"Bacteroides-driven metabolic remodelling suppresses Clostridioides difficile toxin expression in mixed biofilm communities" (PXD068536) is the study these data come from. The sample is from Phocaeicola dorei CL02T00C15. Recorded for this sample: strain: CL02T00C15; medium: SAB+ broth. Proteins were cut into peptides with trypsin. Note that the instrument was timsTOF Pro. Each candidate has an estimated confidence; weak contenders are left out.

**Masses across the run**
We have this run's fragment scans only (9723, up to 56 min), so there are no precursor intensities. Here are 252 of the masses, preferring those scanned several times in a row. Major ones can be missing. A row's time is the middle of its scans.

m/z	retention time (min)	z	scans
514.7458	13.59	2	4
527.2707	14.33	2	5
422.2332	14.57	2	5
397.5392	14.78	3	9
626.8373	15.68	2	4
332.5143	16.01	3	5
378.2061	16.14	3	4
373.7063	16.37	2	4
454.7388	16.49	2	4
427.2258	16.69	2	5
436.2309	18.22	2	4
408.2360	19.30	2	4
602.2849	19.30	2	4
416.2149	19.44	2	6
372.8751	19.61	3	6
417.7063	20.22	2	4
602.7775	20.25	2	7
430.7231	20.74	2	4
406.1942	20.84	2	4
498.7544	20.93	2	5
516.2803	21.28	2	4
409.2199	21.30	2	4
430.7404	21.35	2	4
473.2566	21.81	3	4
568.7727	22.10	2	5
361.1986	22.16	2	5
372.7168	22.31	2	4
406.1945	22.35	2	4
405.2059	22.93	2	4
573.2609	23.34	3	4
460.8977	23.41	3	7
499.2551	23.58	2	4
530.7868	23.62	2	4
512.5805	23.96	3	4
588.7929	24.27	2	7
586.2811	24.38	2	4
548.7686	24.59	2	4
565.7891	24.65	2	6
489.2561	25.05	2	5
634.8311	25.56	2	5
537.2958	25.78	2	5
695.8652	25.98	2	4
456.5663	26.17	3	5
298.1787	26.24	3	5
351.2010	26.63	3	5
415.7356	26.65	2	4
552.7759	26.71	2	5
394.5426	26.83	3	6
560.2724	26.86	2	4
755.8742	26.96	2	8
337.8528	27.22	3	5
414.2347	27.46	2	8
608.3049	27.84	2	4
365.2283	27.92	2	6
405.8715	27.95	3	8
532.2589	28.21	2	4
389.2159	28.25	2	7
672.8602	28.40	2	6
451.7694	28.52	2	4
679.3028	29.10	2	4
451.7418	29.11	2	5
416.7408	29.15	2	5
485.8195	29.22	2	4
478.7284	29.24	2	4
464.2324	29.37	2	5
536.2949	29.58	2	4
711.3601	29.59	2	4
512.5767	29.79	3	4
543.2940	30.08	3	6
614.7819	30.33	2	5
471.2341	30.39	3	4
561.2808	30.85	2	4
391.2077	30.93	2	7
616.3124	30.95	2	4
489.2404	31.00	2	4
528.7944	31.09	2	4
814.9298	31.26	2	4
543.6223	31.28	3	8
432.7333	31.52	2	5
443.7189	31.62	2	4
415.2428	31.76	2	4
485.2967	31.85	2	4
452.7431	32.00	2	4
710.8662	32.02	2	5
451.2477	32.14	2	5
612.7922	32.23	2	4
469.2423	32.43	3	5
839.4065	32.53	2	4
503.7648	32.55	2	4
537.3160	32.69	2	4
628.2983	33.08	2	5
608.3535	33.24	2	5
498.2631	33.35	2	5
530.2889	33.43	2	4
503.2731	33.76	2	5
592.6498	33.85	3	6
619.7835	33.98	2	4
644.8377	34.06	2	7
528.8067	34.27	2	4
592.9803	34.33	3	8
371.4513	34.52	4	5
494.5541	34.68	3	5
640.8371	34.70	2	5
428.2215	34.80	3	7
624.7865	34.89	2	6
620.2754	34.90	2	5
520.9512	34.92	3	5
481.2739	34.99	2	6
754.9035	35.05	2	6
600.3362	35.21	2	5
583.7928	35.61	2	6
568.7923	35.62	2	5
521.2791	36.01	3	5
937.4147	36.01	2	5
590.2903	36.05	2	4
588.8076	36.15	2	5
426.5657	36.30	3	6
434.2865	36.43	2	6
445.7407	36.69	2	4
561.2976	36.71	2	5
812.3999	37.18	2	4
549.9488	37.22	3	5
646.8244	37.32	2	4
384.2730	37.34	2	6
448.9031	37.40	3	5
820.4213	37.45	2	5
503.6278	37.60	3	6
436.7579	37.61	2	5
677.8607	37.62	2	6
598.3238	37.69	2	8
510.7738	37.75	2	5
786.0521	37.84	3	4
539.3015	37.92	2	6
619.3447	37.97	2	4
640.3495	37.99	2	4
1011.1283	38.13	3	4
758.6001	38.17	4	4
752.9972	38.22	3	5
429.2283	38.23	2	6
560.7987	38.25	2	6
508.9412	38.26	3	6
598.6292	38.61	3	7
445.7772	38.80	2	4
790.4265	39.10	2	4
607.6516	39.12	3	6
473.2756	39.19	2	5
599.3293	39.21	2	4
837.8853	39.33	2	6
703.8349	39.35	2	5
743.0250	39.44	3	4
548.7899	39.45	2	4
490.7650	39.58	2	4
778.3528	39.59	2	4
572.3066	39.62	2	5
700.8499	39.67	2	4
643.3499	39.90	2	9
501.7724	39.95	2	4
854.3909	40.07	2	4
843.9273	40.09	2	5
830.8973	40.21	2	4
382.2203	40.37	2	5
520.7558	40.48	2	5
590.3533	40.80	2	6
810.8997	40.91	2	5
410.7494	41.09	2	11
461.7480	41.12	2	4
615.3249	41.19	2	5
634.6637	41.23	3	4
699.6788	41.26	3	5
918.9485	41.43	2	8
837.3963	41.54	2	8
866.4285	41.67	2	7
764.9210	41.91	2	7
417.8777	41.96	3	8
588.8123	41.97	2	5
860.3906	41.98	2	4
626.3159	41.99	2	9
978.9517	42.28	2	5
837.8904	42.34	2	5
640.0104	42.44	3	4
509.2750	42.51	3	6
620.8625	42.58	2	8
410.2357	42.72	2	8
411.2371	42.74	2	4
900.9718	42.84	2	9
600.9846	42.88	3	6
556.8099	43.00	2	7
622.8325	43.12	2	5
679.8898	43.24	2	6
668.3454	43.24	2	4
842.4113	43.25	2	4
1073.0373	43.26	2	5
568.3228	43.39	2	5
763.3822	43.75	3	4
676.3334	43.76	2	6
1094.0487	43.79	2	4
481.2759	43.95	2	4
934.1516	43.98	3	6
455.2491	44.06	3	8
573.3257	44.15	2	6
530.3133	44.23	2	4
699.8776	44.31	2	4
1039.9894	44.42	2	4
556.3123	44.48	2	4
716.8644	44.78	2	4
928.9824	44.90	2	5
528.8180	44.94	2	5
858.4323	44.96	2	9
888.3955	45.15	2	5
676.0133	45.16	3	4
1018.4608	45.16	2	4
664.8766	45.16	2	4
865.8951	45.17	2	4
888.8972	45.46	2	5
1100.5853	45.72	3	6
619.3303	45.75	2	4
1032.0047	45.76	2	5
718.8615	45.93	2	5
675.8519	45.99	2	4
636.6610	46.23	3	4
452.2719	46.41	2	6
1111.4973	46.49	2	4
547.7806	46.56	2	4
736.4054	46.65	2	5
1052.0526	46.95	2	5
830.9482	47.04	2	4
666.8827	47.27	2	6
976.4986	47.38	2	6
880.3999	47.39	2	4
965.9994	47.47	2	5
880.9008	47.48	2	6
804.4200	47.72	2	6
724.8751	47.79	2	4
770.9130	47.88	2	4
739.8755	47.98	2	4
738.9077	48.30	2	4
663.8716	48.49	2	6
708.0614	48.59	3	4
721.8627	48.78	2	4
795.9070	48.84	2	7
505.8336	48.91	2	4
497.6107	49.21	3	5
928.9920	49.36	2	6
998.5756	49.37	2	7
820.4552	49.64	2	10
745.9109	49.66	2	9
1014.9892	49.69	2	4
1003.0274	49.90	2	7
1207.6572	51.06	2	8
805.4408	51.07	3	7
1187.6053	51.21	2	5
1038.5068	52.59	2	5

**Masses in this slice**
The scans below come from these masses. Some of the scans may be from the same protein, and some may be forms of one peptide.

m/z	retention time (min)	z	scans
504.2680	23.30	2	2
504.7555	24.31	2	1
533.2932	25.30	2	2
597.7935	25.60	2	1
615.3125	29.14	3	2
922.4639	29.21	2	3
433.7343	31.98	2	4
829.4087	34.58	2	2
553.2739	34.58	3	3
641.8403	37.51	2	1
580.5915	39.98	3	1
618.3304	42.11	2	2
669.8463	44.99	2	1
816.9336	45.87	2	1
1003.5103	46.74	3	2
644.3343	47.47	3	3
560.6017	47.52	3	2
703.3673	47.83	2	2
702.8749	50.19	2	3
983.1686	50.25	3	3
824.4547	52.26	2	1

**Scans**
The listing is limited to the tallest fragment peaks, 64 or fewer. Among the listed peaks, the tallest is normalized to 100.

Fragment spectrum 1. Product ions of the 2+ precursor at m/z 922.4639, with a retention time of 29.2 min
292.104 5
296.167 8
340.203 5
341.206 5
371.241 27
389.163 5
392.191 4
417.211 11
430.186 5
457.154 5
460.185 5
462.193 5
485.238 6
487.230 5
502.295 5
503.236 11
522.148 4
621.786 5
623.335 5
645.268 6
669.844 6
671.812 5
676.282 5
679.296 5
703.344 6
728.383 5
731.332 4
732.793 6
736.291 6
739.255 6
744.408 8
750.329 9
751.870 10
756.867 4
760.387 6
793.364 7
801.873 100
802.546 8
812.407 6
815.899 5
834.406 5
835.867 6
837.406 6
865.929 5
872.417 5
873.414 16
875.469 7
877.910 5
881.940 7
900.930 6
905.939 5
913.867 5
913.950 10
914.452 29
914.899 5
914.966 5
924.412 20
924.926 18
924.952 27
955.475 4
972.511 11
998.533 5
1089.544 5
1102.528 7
Assigned peaks: [(371.241, "y3"), (502.295, "b4"), (671.812, "y11++"), (731.332, "PYNQEV internal"), (744.408, "b6"), (793.364, "y13-NH3++"), (801.873, "y13++"), (865.929, "y14++"), (872.417, "y7"), (913.950, "p-NH3++"), (955.475, "b8-NH3"), (972.511, "b8")]
ID: LKPYNQEVEEQDPVR 90%

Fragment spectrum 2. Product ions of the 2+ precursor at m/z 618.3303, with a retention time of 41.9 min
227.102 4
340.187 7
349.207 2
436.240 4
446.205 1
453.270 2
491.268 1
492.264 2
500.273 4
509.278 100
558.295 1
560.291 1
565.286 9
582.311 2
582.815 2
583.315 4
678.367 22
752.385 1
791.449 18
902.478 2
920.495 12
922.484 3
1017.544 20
Assigned peaks: [(227.102, "PE internal"), (340.187, "PEI internal"), (349.207, "y3"), (436.240, "y4"), (453.270, "PEII internal"), (500.273, "y9-H2O++"), (509.278, "y9++"), (558.295, "b5"), (565.286, "y5"), (582.311, "PEIIE internal"), (582.815, "y10++"), (678.367, "y6"), (791.449, "y7"), (902.478, "y8-H2O"), (920.495, "y8"), (1017.544, "y9")]
ID: AFPEIIESTTK 99%

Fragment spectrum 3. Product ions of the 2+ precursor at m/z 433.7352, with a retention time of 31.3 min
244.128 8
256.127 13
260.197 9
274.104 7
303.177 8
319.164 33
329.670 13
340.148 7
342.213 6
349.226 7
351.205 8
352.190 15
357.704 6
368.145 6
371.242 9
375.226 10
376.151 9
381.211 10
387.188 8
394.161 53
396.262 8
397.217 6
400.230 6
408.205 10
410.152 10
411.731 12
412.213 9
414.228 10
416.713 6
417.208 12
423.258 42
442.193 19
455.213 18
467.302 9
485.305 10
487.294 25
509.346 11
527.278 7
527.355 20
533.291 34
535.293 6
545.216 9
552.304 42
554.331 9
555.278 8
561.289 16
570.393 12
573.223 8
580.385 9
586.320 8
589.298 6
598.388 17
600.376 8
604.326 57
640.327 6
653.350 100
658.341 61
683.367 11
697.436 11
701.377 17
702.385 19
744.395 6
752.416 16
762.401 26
Assigned peaks: [(260.197, "y2"), (376.151, "TEY-H2O internal"), (394.161, "TEY internal"), (423.258, "y3"), (552.304, "y4"), (653.350, "y5"), (752.416, "y6")]
ID: NVTEYLK 95%

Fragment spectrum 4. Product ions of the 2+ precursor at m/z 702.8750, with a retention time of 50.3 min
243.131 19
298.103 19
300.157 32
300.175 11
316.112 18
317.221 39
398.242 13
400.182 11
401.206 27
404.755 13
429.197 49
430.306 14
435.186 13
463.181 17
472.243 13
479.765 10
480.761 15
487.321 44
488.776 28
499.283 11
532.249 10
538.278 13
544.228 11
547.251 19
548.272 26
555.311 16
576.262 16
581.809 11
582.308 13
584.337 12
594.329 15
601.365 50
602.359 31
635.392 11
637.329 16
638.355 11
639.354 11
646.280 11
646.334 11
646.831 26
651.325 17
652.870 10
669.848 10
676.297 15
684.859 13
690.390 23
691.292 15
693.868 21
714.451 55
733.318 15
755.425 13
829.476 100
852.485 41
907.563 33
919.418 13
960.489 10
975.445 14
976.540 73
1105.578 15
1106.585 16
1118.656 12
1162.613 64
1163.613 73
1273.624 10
Assigned peaks: [(243.131, "b2"), (298.103, "EGE-H2O internal"), (300.157, "b3"), (316.112, "EGE internal"), (317.221, "y3"), (398.242, "LNGI internal"), (400.182, "DLNG internal"), (429.197, "b4"), (430.306, "y4"), (463.181, "EGEF internal"), (479.765, "y9-H2O++"), (487.321, "y5"), (488.776, "y9++"), (548.272, "a5"), (576.262, "b5"), (581.809, "y11++"), (582.308, "y11++ 13C"), (584.337, "y6-NH3"), (601.365, "y6"), (637.329, "y12-H2O++"), (646.334, "y12++"), (691.292, "b6"), (693.868, "p-H2O++"), (714.451, "y7"), (829.476, "y8"), (975.445, "b9"), (976.540, "y9"), (1105.578, "y10"), (1106.585, "y10 13C"), (1162.613, "y11"), (1163.613, "y11 13C"), (1273.624, "y12-H2O")]
ID: LEGEFDLNGILGK 99%

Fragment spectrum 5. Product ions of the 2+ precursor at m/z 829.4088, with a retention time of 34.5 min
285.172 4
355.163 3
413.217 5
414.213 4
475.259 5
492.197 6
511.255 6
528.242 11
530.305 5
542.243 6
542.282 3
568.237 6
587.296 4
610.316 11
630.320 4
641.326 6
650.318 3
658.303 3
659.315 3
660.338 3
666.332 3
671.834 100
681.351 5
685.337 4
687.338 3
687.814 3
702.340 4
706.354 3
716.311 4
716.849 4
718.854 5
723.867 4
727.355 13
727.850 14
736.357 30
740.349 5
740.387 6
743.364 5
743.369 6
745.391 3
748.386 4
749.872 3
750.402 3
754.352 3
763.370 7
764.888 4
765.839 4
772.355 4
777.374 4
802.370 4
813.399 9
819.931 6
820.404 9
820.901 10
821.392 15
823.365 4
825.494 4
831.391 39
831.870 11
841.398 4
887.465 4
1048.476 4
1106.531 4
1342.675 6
Assigned peaks: [(355.163, "PEQ internal"), (413.217, "y3"), (475.259, "FVID internal"), (528.242, "y4"), (542.243, "b5"), (641.326, "y5"), (671.834, "y11++"), (727.355, "y12-H2O++"), (727.850, "y12-NH3++"), (736.357, "y12++"), (740.387, "y6"), (777.374, "y13-NH3++"), (820.404, "p-H2O++"), (820.901, "p-NH3++"), (887.465, "y7"), (1342.675, "y11")]
ID: SVEPEQTFVIDEHK 99%

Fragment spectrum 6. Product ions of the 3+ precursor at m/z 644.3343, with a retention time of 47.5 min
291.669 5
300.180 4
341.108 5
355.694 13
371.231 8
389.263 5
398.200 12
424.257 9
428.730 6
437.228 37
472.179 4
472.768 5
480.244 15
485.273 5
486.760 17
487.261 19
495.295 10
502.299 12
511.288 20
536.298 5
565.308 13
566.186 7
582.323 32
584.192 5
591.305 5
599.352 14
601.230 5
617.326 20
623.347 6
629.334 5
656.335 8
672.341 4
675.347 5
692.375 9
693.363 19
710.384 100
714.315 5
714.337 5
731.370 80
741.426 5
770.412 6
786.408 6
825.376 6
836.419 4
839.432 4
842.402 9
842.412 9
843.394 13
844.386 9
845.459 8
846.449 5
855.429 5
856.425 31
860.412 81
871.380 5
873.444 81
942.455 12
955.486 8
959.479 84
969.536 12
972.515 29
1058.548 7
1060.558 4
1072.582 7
Assigned peaks: [(371.231, "y3-NH3"), (398.200, "b4"), (424.257, "PVNL internal"), (472.179, "NDNQ internal"), (480.244, "y8++"), (485.273, "y4-NH3"), (495.295, "PVNLA internal"), (502.299, "y4"), (511.288, "b5"), (582.323, "b6"), (617.326, "y5"), (623.347, "PVNLAQ internal"), (692.375, "b7-H2O"), (693.363, "b7-NH3"), (710.384, "b7"), (714.337, "y6-NH3"), (731.370, "y6"), (842.402, "y7-H2O"), (855.429, "b8-H2O"), (856.425, "b8-NH3"), (860.412, "y7"), (873.444, "b8"), (942.455, "y8-NH3"), (955.486, "b9-NH3"), (959.479, "y8"), (972.515, "b9"), (1058.548, "y9")]
ID: SPVNLAQYVVENDNQIK 98%

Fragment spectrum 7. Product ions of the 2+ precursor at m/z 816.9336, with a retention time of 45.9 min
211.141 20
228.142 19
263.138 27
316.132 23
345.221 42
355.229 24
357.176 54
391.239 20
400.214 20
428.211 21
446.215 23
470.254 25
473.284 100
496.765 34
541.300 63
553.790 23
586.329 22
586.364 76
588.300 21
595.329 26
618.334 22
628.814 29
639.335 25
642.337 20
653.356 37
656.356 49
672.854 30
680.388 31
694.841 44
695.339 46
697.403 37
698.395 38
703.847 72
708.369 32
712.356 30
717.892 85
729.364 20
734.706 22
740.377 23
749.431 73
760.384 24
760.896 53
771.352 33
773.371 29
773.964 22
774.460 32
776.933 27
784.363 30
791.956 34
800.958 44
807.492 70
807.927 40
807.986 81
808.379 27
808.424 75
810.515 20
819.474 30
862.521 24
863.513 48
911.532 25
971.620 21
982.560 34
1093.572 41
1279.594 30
Assigned peaks: [(345.221, "y3"), (355.229, "b3"), (357.176, "LQD internal"), (428.211, "LQDA internal"), (470.254, "b4"), (473.284, "y4"), (541.300, "b5"), (586.364, "y5"), (694.841, "y12-H2O++"), (695.339, "y12-NH3++"), (703.847, "y12++"), (749.431, "y6"), (760.384, "y13++"), (771.352, "b7"), (807.927, "p-H2O++"), (808.424, "p-NH3++"), (862.521, "y7")]
ID: ILQDADDIYIQGLR 99%

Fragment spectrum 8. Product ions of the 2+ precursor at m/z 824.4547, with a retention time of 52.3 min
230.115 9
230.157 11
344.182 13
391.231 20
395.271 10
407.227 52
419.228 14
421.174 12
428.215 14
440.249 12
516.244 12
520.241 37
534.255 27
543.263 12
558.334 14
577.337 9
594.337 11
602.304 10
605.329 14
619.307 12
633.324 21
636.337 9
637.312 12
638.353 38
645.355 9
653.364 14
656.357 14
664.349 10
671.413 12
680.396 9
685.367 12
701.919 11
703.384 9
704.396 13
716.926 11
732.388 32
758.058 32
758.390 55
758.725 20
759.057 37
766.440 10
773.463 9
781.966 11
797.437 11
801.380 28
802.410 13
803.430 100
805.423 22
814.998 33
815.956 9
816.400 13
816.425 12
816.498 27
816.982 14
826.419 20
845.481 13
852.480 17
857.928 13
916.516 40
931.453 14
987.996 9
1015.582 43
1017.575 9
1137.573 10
Assigned peaks: [(391.231, "a4"), (407.227, "y3"), (419.228, "b4"), (421.174, "SAFD internal"), (516.244, "b5-H2O"), (534.255, "b5"), (577.337, "y5"), (605.329, "a6"), (633.324, "b6"), (704.396, "a7"), (732.388, "b7"), (803.430, "y7"), (845.481, "b8"), (916.516, "y8"), (1015.582, "y9")]
ID: ISAFDVVLPEGIPYK 99%

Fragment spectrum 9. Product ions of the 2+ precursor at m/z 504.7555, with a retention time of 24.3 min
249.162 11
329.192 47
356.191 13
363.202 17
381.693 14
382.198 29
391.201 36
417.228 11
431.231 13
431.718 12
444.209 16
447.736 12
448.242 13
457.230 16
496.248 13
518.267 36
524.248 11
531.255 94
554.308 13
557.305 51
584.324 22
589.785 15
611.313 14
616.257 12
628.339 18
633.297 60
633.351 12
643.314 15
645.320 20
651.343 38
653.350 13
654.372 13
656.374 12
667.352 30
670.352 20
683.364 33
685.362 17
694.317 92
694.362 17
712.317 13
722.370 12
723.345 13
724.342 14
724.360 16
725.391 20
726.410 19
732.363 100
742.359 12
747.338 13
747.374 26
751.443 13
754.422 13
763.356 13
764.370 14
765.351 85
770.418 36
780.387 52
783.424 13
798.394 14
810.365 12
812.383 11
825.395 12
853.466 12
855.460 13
Assigned peaks: [(249.162, "a2"), (431.231, "y5"), (496.248, "p-NH3++"), (518.267, "y6"), (616.257, "y7-NH3"), (633.297, "y7"), (732.363, "y8"), (763.356, "b8")]
ID: YIVN(+0.98)SGGAAR 99%

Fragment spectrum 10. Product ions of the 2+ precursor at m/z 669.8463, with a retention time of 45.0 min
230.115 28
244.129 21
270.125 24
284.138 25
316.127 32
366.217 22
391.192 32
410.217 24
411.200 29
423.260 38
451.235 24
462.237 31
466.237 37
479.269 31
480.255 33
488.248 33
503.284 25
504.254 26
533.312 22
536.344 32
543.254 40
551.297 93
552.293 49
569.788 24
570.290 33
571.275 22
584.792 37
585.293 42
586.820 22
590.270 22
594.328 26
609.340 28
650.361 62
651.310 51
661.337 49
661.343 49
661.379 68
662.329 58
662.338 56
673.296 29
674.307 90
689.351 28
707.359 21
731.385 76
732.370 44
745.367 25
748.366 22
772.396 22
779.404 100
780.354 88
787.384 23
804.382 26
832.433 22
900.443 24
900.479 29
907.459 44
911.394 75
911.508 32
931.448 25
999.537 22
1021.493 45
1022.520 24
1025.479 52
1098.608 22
Assigned peaks: [(230.115, "AAS internal"), (462.237, "y4-H2O"), (480.255, "y4"), (543.254, "b5-NH3"), (551.297, "y5"), (584.792, "y10++"), (585.293, "y10++ 13C"), (650.361, "y6"), (661.337, "p-NH3++"), (779.404, "y7"), (907.459, "y8"), (1021.493, "y9")]
ID: GIFNQEVAASFR 99%

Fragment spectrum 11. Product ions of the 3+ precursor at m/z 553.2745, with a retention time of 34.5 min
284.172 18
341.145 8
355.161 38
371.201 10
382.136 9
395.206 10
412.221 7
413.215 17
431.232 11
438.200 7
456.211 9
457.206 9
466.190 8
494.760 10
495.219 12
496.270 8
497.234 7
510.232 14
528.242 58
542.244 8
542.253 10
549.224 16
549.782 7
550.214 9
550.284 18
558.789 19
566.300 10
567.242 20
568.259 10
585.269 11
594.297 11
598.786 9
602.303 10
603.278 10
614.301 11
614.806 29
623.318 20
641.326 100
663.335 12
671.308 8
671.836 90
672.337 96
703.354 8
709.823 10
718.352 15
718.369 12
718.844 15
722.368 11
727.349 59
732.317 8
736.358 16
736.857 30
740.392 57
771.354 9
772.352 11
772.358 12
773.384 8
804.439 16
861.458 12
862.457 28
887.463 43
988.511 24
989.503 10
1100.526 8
The same neutral mass as scan 5, at another charge and at about the same time. Recurring here: scan 5's b5, y3, y4, y5, y6, y7, y11++ and y12++.
Assigned peaks: [(284.172, "y2"), (355.161, "PEQ internal"), (382.136, "DEH internal"), (395.206, "y3-H2O"), (413.215, "y3"), (456.211, "PEQT internal"), (494.760, "y8++"), (495.219, "IDEH internal"), (510.232, "y4-H2O"), (528.242, "y4"), (542.244, "b5"), (549.782, "y9-H2O++"), (558.789, "y9++"), (603.278, "PEQTF internal"), (614.301, "y10-H2O++"), (641.326, "y5"), (671.836, "y11++"), (672.337, "y11++ 13C"), (727.349, "y12-H2O++"), (736.358, "y12++"), (740.392, "y6"), (771.354, "b7"), (887.463, "y7"), (988.511, "y8")]
ID: SVEPEQTFVIDEHK 99%

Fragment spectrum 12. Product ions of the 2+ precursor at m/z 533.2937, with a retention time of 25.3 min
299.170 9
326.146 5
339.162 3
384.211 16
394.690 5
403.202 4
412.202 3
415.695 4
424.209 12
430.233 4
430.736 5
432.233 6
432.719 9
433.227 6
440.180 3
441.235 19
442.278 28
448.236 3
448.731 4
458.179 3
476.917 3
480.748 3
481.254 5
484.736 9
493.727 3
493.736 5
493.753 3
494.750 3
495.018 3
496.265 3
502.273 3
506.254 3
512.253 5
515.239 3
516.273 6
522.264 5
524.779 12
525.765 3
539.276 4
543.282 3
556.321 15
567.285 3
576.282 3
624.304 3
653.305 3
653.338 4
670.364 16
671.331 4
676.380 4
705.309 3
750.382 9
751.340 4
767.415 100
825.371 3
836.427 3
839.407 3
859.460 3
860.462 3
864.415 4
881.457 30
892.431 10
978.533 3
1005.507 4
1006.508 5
Assigned peaks: [(299.170, "b3"), (326.146, "NPN internal"), (384.211, "y7++"), (432.719, "y8-NH3++"), (441.235, "y8++"), (442.278, "y4"), (522.264, "PNNPV internal"), (524.779, "p-NH3++"), (556.321, "y5"), (624.304, "b6"), (653.338, "y6-NH3"), (670.364, "y6"), (750.382, "y7-NH3"), (767.415, "y7"), (881.457, "y8")]
ID: ALNPNNPVAR 99%

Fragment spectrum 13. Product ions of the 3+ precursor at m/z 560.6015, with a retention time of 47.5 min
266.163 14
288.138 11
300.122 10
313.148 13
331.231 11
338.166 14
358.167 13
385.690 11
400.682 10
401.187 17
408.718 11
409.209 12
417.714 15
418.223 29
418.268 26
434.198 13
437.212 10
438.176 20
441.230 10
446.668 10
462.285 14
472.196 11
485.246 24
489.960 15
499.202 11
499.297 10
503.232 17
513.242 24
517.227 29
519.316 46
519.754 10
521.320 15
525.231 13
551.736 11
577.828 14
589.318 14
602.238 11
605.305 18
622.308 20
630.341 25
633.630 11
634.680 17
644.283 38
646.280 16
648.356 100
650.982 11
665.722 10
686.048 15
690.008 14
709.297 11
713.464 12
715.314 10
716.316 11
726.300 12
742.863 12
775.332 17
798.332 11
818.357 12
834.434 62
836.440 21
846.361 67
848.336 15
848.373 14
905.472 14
Assigned peaks: [(331.231, "y3"), (408.718, "y7-H2O++"), (409.209, "y7-NH3++"), (417.714, "y7++"), (418.268, "y4"), (485.246, "a4"), (513.242, "b4"), (519.316, "y5"), (630.341, "y6-H2O"), (644.283, "b5"), (648.356, "y6"), (775.332, "b6"), (834.434, "y7"), (846.361, "b7"), (905.472, "y8")]
ID: FDHIMMAWETSIAK 99%

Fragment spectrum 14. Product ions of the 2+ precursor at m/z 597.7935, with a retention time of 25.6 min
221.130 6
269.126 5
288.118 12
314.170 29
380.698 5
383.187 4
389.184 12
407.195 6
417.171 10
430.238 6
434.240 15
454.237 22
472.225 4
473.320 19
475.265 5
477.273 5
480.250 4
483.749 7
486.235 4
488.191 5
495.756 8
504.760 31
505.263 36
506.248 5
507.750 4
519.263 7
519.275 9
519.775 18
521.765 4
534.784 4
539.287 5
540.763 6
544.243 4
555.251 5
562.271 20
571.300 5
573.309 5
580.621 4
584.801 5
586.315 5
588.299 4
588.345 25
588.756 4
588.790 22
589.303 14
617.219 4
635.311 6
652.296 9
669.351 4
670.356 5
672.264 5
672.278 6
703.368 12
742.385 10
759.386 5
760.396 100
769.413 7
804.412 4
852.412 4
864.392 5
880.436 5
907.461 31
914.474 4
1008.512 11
Assigned peaks: [(288.118, "b3"), (380.698, "y7++"), (417.171, "b4-H2O"), (454.237, "y8++"), (473.320, "y4"), (495.756, "y9-H2O++"), (504.760, "y9++"), (505.263, "y9++ 13C"), (562.271, "y10++"), (588.345, "y5"), (588.790, "p-H2O++"), (703.368, "y6"), (742.385, "y7-H2O"), (760.396, "y7"), (907.461, "y8"), (1008.512, "y9")]
ID: ADTFGDDGLKR 99%

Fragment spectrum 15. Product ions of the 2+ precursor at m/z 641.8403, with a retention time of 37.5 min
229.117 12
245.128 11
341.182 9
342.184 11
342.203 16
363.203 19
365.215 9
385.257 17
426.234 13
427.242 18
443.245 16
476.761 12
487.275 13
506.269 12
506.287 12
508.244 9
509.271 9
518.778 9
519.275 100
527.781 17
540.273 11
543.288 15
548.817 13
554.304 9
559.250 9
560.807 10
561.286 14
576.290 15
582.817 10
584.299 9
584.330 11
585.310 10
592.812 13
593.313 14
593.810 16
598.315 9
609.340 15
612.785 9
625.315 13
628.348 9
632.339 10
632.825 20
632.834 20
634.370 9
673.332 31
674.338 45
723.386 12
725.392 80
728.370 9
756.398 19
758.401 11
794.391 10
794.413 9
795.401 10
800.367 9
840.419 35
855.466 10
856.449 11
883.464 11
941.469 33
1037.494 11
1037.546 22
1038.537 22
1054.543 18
Assigned peaks: [(229.117, "b2"), (342.203, "b3"), (363.203, "y6++"), (385.257, "y3"), (443.245, "b4"), (518.778, "y9-H2O++"), (519.275, "y9-NH3++"), (527.781, "y9++"), (540.273, "b5-H2O"), (584.330, "y10++"), (628.348, "y5"), (632.834, "p-H2O++"), (725.392, "y6"), (840.419, "y7"), (941.469, "y8"), (1037.546, "y9-NH3"), (1054.543, "y9")]
ID: DILTDPNEPIR 99%

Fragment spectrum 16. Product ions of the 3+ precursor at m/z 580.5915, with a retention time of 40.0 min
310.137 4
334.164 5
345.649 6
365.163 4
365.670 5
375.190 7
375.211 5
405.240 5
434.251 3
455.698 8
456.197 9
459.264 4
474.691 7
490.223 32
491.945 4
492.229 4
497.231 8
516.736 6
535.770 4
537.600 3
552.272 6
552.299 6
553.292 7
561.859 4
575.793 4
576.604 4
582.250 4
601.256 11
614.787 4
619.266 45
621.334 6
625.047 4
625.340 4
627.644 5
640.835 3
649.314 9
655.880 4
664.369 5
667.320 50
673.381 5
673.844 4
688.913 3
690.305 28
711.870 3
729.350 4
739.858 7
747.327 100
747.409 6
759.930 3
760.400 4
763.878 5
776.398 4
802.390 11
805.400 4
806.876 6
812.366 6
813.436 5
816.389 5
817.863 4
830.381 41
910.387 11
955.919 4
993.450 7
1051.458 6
Assigned peaks: [(310.137, "y5++"), (334.164, "b6++"), (365.163, "y7-H2O++"), (455.698, "y8++"), (456.197, "y8++ 13C"), (490.223, "y4"), (497.231, "b8++"), (516.736, "b9-H2O++"), (552.299, "b5"), (601.256, "y5-H2O"), (619.266, "y5"), (649.314, "b6-H2O"), (667.320, "b6"), (690.305, "y6"), (747.327, "y7"), (802.390, "a7"), (812.366, "b7-H2O"), (830.381, "b7"), (910.387, "y8"), (993.450, "b8")]
ID: PHGLFDYYGAEDAER 99%

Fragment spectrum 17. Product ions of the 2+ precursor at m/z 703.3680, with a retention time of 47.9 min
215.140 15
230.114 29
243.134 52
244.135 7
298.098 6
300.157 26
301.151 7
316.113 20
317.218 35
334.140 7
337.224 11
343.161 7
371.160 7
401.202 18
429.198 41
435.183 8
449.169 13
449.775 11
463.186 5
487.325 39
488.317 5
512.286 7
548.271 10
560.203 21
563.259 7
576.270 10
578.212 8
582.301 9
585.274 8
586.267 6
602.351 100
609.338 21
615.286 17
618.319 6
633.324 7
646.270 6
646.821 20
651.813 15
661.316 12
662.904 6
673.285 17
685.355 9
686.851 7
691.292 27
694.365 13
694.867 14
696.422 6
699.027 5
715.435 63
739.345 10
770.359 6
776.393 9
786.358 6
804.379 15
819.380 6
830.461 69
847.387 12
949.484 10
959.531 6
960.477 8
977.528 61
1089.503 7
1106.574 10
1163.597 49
Against scan 4, the neutral mass is about 0.99 Da heavier. The peaks in common include scan 4's b2, b3, b4, b5, b6, y3 and y5. Shifted by that mass: scan 4's y6 to 602.351, y7 to 715.435, y8 to 830.461, y9 to 977.528, y10 to 1106.574.
Assigned peaks: [(215.140, "a2"), (243.134, "b2"), (300.157, "b3"), (316.113, "EGE internal"), (317.218, "y3"), (334.140, "GEF internal"), (401.202, "a4"), (429.198, "b4"), (449.169, "GEFD internal"), (463.186, "EGEF internal"), (487.325, "y5"), (548.271, "a5"), (576.270, "b5"), (582.301, "y11++"), (602.351, "y6"), (646.821, "y12++"), (673.285, "b6-H2O"), (691.292, "b6"), (694.365, "p-H2O++"), (694.867, "p-H2O++ 13C"), (715.435, "y7"), (804.379, "b7"), (830.461, "y8"), (959.531, "y9-H2O"), (977.528, "y9"), (1089.503, "b10"), (1106.574, "y10"), (1163.597, "y11")]
ID: LEGEFDLN(+0.98)GILGK 99%

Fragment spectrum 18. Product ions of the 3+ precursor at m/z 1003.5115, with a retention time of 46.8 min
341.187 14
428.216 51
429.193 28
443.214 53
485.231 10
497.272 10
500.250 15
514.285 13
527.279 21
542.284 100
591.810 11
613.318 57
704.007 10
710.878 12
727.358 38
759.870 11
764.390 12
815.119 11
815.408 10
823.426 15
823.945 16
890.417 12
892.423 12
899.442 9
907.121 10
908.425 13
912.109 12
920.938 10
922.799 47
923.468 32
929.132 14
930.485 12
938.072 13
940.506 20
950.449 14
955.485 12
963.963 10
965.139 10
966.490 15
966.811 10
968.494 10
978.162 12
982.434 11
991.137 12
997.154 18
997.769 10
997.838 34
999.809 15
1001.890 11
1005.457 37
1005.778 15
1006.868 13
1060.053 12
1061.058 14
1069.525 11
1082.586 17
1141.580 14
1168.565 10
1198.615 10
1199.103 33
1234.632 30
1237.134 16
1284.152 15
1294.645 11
Assigned peaks: [(443.214, "b4"), (514.285, "a5"), (542.284, "b5"), (613.318, "b6"), (727.358, "b7"), (823.945, "y15++"), (890.417, "b8"), (922.799, "y25+++"), (930.485, "y17-NH3++"), (963.963, "b17++"), (997.838, "p-NH3+++"), (1060.053, "y19++"), (1082.586, "y10"), (1141.580, "y20++"), (1198.615, "y21++")]
ID: IEAEVANYNQMVLNHSISPLDNPAQIK 90%

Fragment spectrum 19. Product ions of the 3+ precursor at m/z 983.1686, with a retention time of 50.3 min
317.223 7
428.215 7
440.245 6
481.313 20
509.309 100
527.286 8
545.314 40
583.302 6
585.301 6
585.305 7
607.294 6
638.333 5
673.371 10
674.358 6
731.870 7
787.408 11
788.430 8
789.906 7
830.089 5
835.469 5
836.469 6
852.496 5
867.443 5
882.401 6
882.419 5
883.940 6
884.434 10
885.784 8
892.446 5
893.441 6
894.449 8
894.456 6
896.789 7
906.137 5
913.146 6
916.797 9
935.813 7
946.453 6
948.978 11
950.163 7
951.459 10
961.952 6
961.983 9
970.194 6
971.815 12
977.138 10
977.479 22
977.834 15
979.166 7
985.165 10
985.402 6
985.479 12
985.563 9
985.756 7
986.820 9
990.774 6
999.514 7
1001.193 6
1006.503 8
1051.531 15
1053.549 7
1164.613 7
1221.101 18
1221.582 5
Assigned peaks: [(317.223, "y3"), (428.215, "PQTT internal"), (481.313, "a5"), (509.309, "b5"), (545.314, "y5"), (638.333, "y12-NH3++"), (673.371, "y7"), (787.408, "y8"), (835.469, "b8"), (977.479, "p-NH3+++"), (1006.503, "y19++"), (1051.531, "y10"), (1164.613, "y11")]
ID: VVNPVPQTTFTGEN(+0.98)GLQLTYNGAPMLGK 75%; else other 25%

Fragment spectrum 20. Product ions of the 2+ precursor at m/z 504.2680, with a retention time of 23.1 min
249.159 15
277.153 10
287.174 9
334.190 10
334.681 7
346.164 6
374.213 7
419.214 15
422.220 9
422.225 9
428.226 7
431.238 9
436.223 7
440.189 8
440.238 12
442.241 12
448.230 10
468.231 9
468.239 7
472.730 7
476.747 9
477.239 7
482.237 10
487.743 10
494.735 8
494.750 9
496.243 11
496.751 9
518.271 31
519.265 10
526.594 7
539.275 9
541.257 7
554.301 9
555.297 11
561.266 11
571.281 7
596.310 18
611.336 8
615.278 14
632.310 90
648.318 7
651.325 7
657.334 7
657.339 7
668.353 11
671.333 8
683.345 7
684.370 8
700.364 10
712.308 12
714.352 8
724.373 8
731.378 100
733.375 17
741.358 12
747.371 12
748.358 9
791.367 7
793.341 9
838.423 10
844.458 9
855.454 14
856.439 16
Compared with scan 9, this peptide measures about 0.98 Da lighter. The peaks in common include scan 9's y5 and y6. Moved by the same mass: that scan's y7 to 632.310, y8 to 731.378.
Assigned peaks: [(249.159, "a2"), (277.153, "b2"), (374.213, "y4"), (431.238, "y5"), (518.271, "y6"), (615.278, "y7-NH3"), (632.310, "y7"), (714.352, "y8-NH3"), (731.378, "y8"), (844.458, "y9")]
ID: YIVNSGGAAR 99%

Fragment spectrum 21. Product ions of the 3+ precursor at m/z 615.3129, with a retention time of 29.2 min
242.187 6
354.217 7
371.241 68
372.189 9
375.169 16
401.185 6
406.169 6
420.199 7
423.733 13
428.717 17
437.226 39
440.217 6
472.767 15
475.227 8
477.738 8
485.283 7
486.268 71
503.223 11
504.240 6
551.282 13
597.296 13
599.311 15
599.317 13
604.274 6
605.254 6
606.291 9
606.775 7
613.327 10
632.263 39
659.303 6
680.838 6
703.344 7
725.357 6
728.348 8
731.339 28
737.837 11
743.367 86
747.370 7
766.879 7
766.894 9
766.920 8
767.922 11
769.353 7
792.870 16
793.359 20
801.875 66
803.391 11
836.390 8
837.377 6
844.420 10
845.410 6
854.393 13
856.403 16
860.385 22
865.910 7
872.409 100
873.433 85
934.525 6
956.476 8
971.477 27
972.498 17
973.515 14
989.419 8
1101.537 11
The same neutral mass as scan 1, in a different charge state and at about the same time. Recurring here: that scan's b8, y3, y7, y13++ and y14++.
Assigned peaks: [(242.187, "b2"), (354.217, "y3-NH3"), (371.241, "y3"), (372.189, "y6++"), (406.169, "YNQ internal"), (428.717, "b7-NH3++"), (437.226, "b7++"), (477.738, "y8-NH3++"), (485.283, "b4-NH3"), (486.268, "y4"), (503.223, "PYNQ internal"), (551.282, "b9++"), (597.296, "y5-NH3"), (599.317, "b5-NH3"), (606.291, "y10-NH3++"), (632.263, "PYNQE internal"), (725.357, "y6-H2O"), (728.348, "b12-H2O++"), (731.339, "PYNQEV internal"), (743.367, "y6"), (792.870, "y13-H2O++"), (793.359, "y13-NH3++"), (801.875, "y13++"), (854.393, "y7-H2O"), (856.403, "b7-NH3"), (865.910, "y14++"), (872.409, "y7"), (873.433, "b7"), (971.477, "y8"), (972.498, "b8"), (1101.537, "b9")]
ID: LKPYNQEVEEQDPVR 99%

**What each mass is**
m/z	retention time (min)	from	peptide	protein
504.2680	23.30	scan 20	YIVNSGGAAR	Malate dehydrogenase (A0A076ITJ0)
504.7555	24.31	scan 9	YIVN(+0.98)SGGAAR	Malate dehydrogenase (A0A076ITJ0)
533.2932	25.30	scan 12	ALNPNNPVAR	nifJ
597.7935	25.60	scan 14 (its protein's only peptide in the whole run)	ADTFGDDGLKR	PorT family protein (A0A5C6KQ97) (rests on one peptide)
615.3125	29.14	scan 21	LKPYNQEVEEQDPVR	DUF4925 domain-containing protein (A0A1Y4PBX1)
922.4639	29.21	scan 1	LKPYNQEVEEQDPVR	DUF4925 domain-containing protein (A0A1Y4PBX1)
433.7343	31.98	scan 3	NVTEYLK	purC
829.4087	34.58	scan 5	SVEPEQTFVIDEHK	Uncharacterized protein (A0A6A1I893)
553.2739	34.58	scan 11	SVEPEQTFVIDEHK	Uncharacterized protein (A0A6A1I893)
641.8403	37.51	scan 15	DILTDPNEPIR	Pseudouridine synthase (A0A5C6KYH2)
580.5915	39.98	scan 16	PHGLFDYYGAEDAER	nifJ
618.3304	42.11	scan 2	AFPEIIESTTK	DUF4925 domain-containing protein (A0A1Y4PBX1)
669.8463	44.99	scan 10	GIFNQEVAASFR	M3 family metallopeptidase (A0A6L3IZC6)
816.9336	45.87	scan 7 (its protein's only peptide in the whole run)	ILQDADDIYIQGLR	guaA (rests on one peptide)
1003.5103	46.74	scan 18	IEAEVANYNQMVLNHSISPLDNPAQIK	rpmC
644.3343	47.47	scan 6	SPVNLAQYVVENDNQIK	DUF4925 domain-containing protein (A0A1Y4PBX1)
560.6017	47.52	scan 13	FDHIMMAWETSIAK	Malate dehydrogenase (A0A076ITJ0)
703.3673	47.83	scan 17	LEGEFDLN(+0.98)GILGK	DUF4925 domain-containing protein (A0A1Y4PBX1)
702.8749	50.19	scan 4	LEGEFDLNGILGK	DUF4925 domain-containing protein (A0A1Y4PBX1)
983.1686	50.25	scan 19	VVNPVPQTTFTGEN(+0.98)GLQLTYNGAPMLGK (uncertain)	DUF4925 domain-containing protein (A0A1Y4PBX1), if the peptide is right
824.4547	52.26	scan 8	ISAFDVVLPEGIPYK	purC

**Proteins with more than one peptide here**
- Scans 1, 2, 4, 6, 17 and 21: 4 peptides of DUF4925 domain-containing protein (E1I98_18895, A0A1Y4PBX1). These scans cover residues 74-86, 169-183, 261-277 and 381-391 of its 400 residues. Scan 19 may belong here too.
- Scans 3 and 8: 2 peptides of Phosphoribosylaminoimidazole-succinocarboxamide synthase (purC, A0A5C6LIW6). These scans cover residues 42-56 and 308-314 of its 314 residues.
- Scans 9, 13 and 20: 2 peptides of Malate dehydrogenase (CE91St7_05590, A0A076ITJ0). These scans cover residues 77-86 and 268-281 of its 333 residues.
- Scans 12 and 16: 2 peptides of Pyruvate:ferredoxin (Flavodoxin) oxidoreductase (nifJ, A0A4R4GGS2). These scans cover residues 209-218 and 259-273 of its 1181 residues.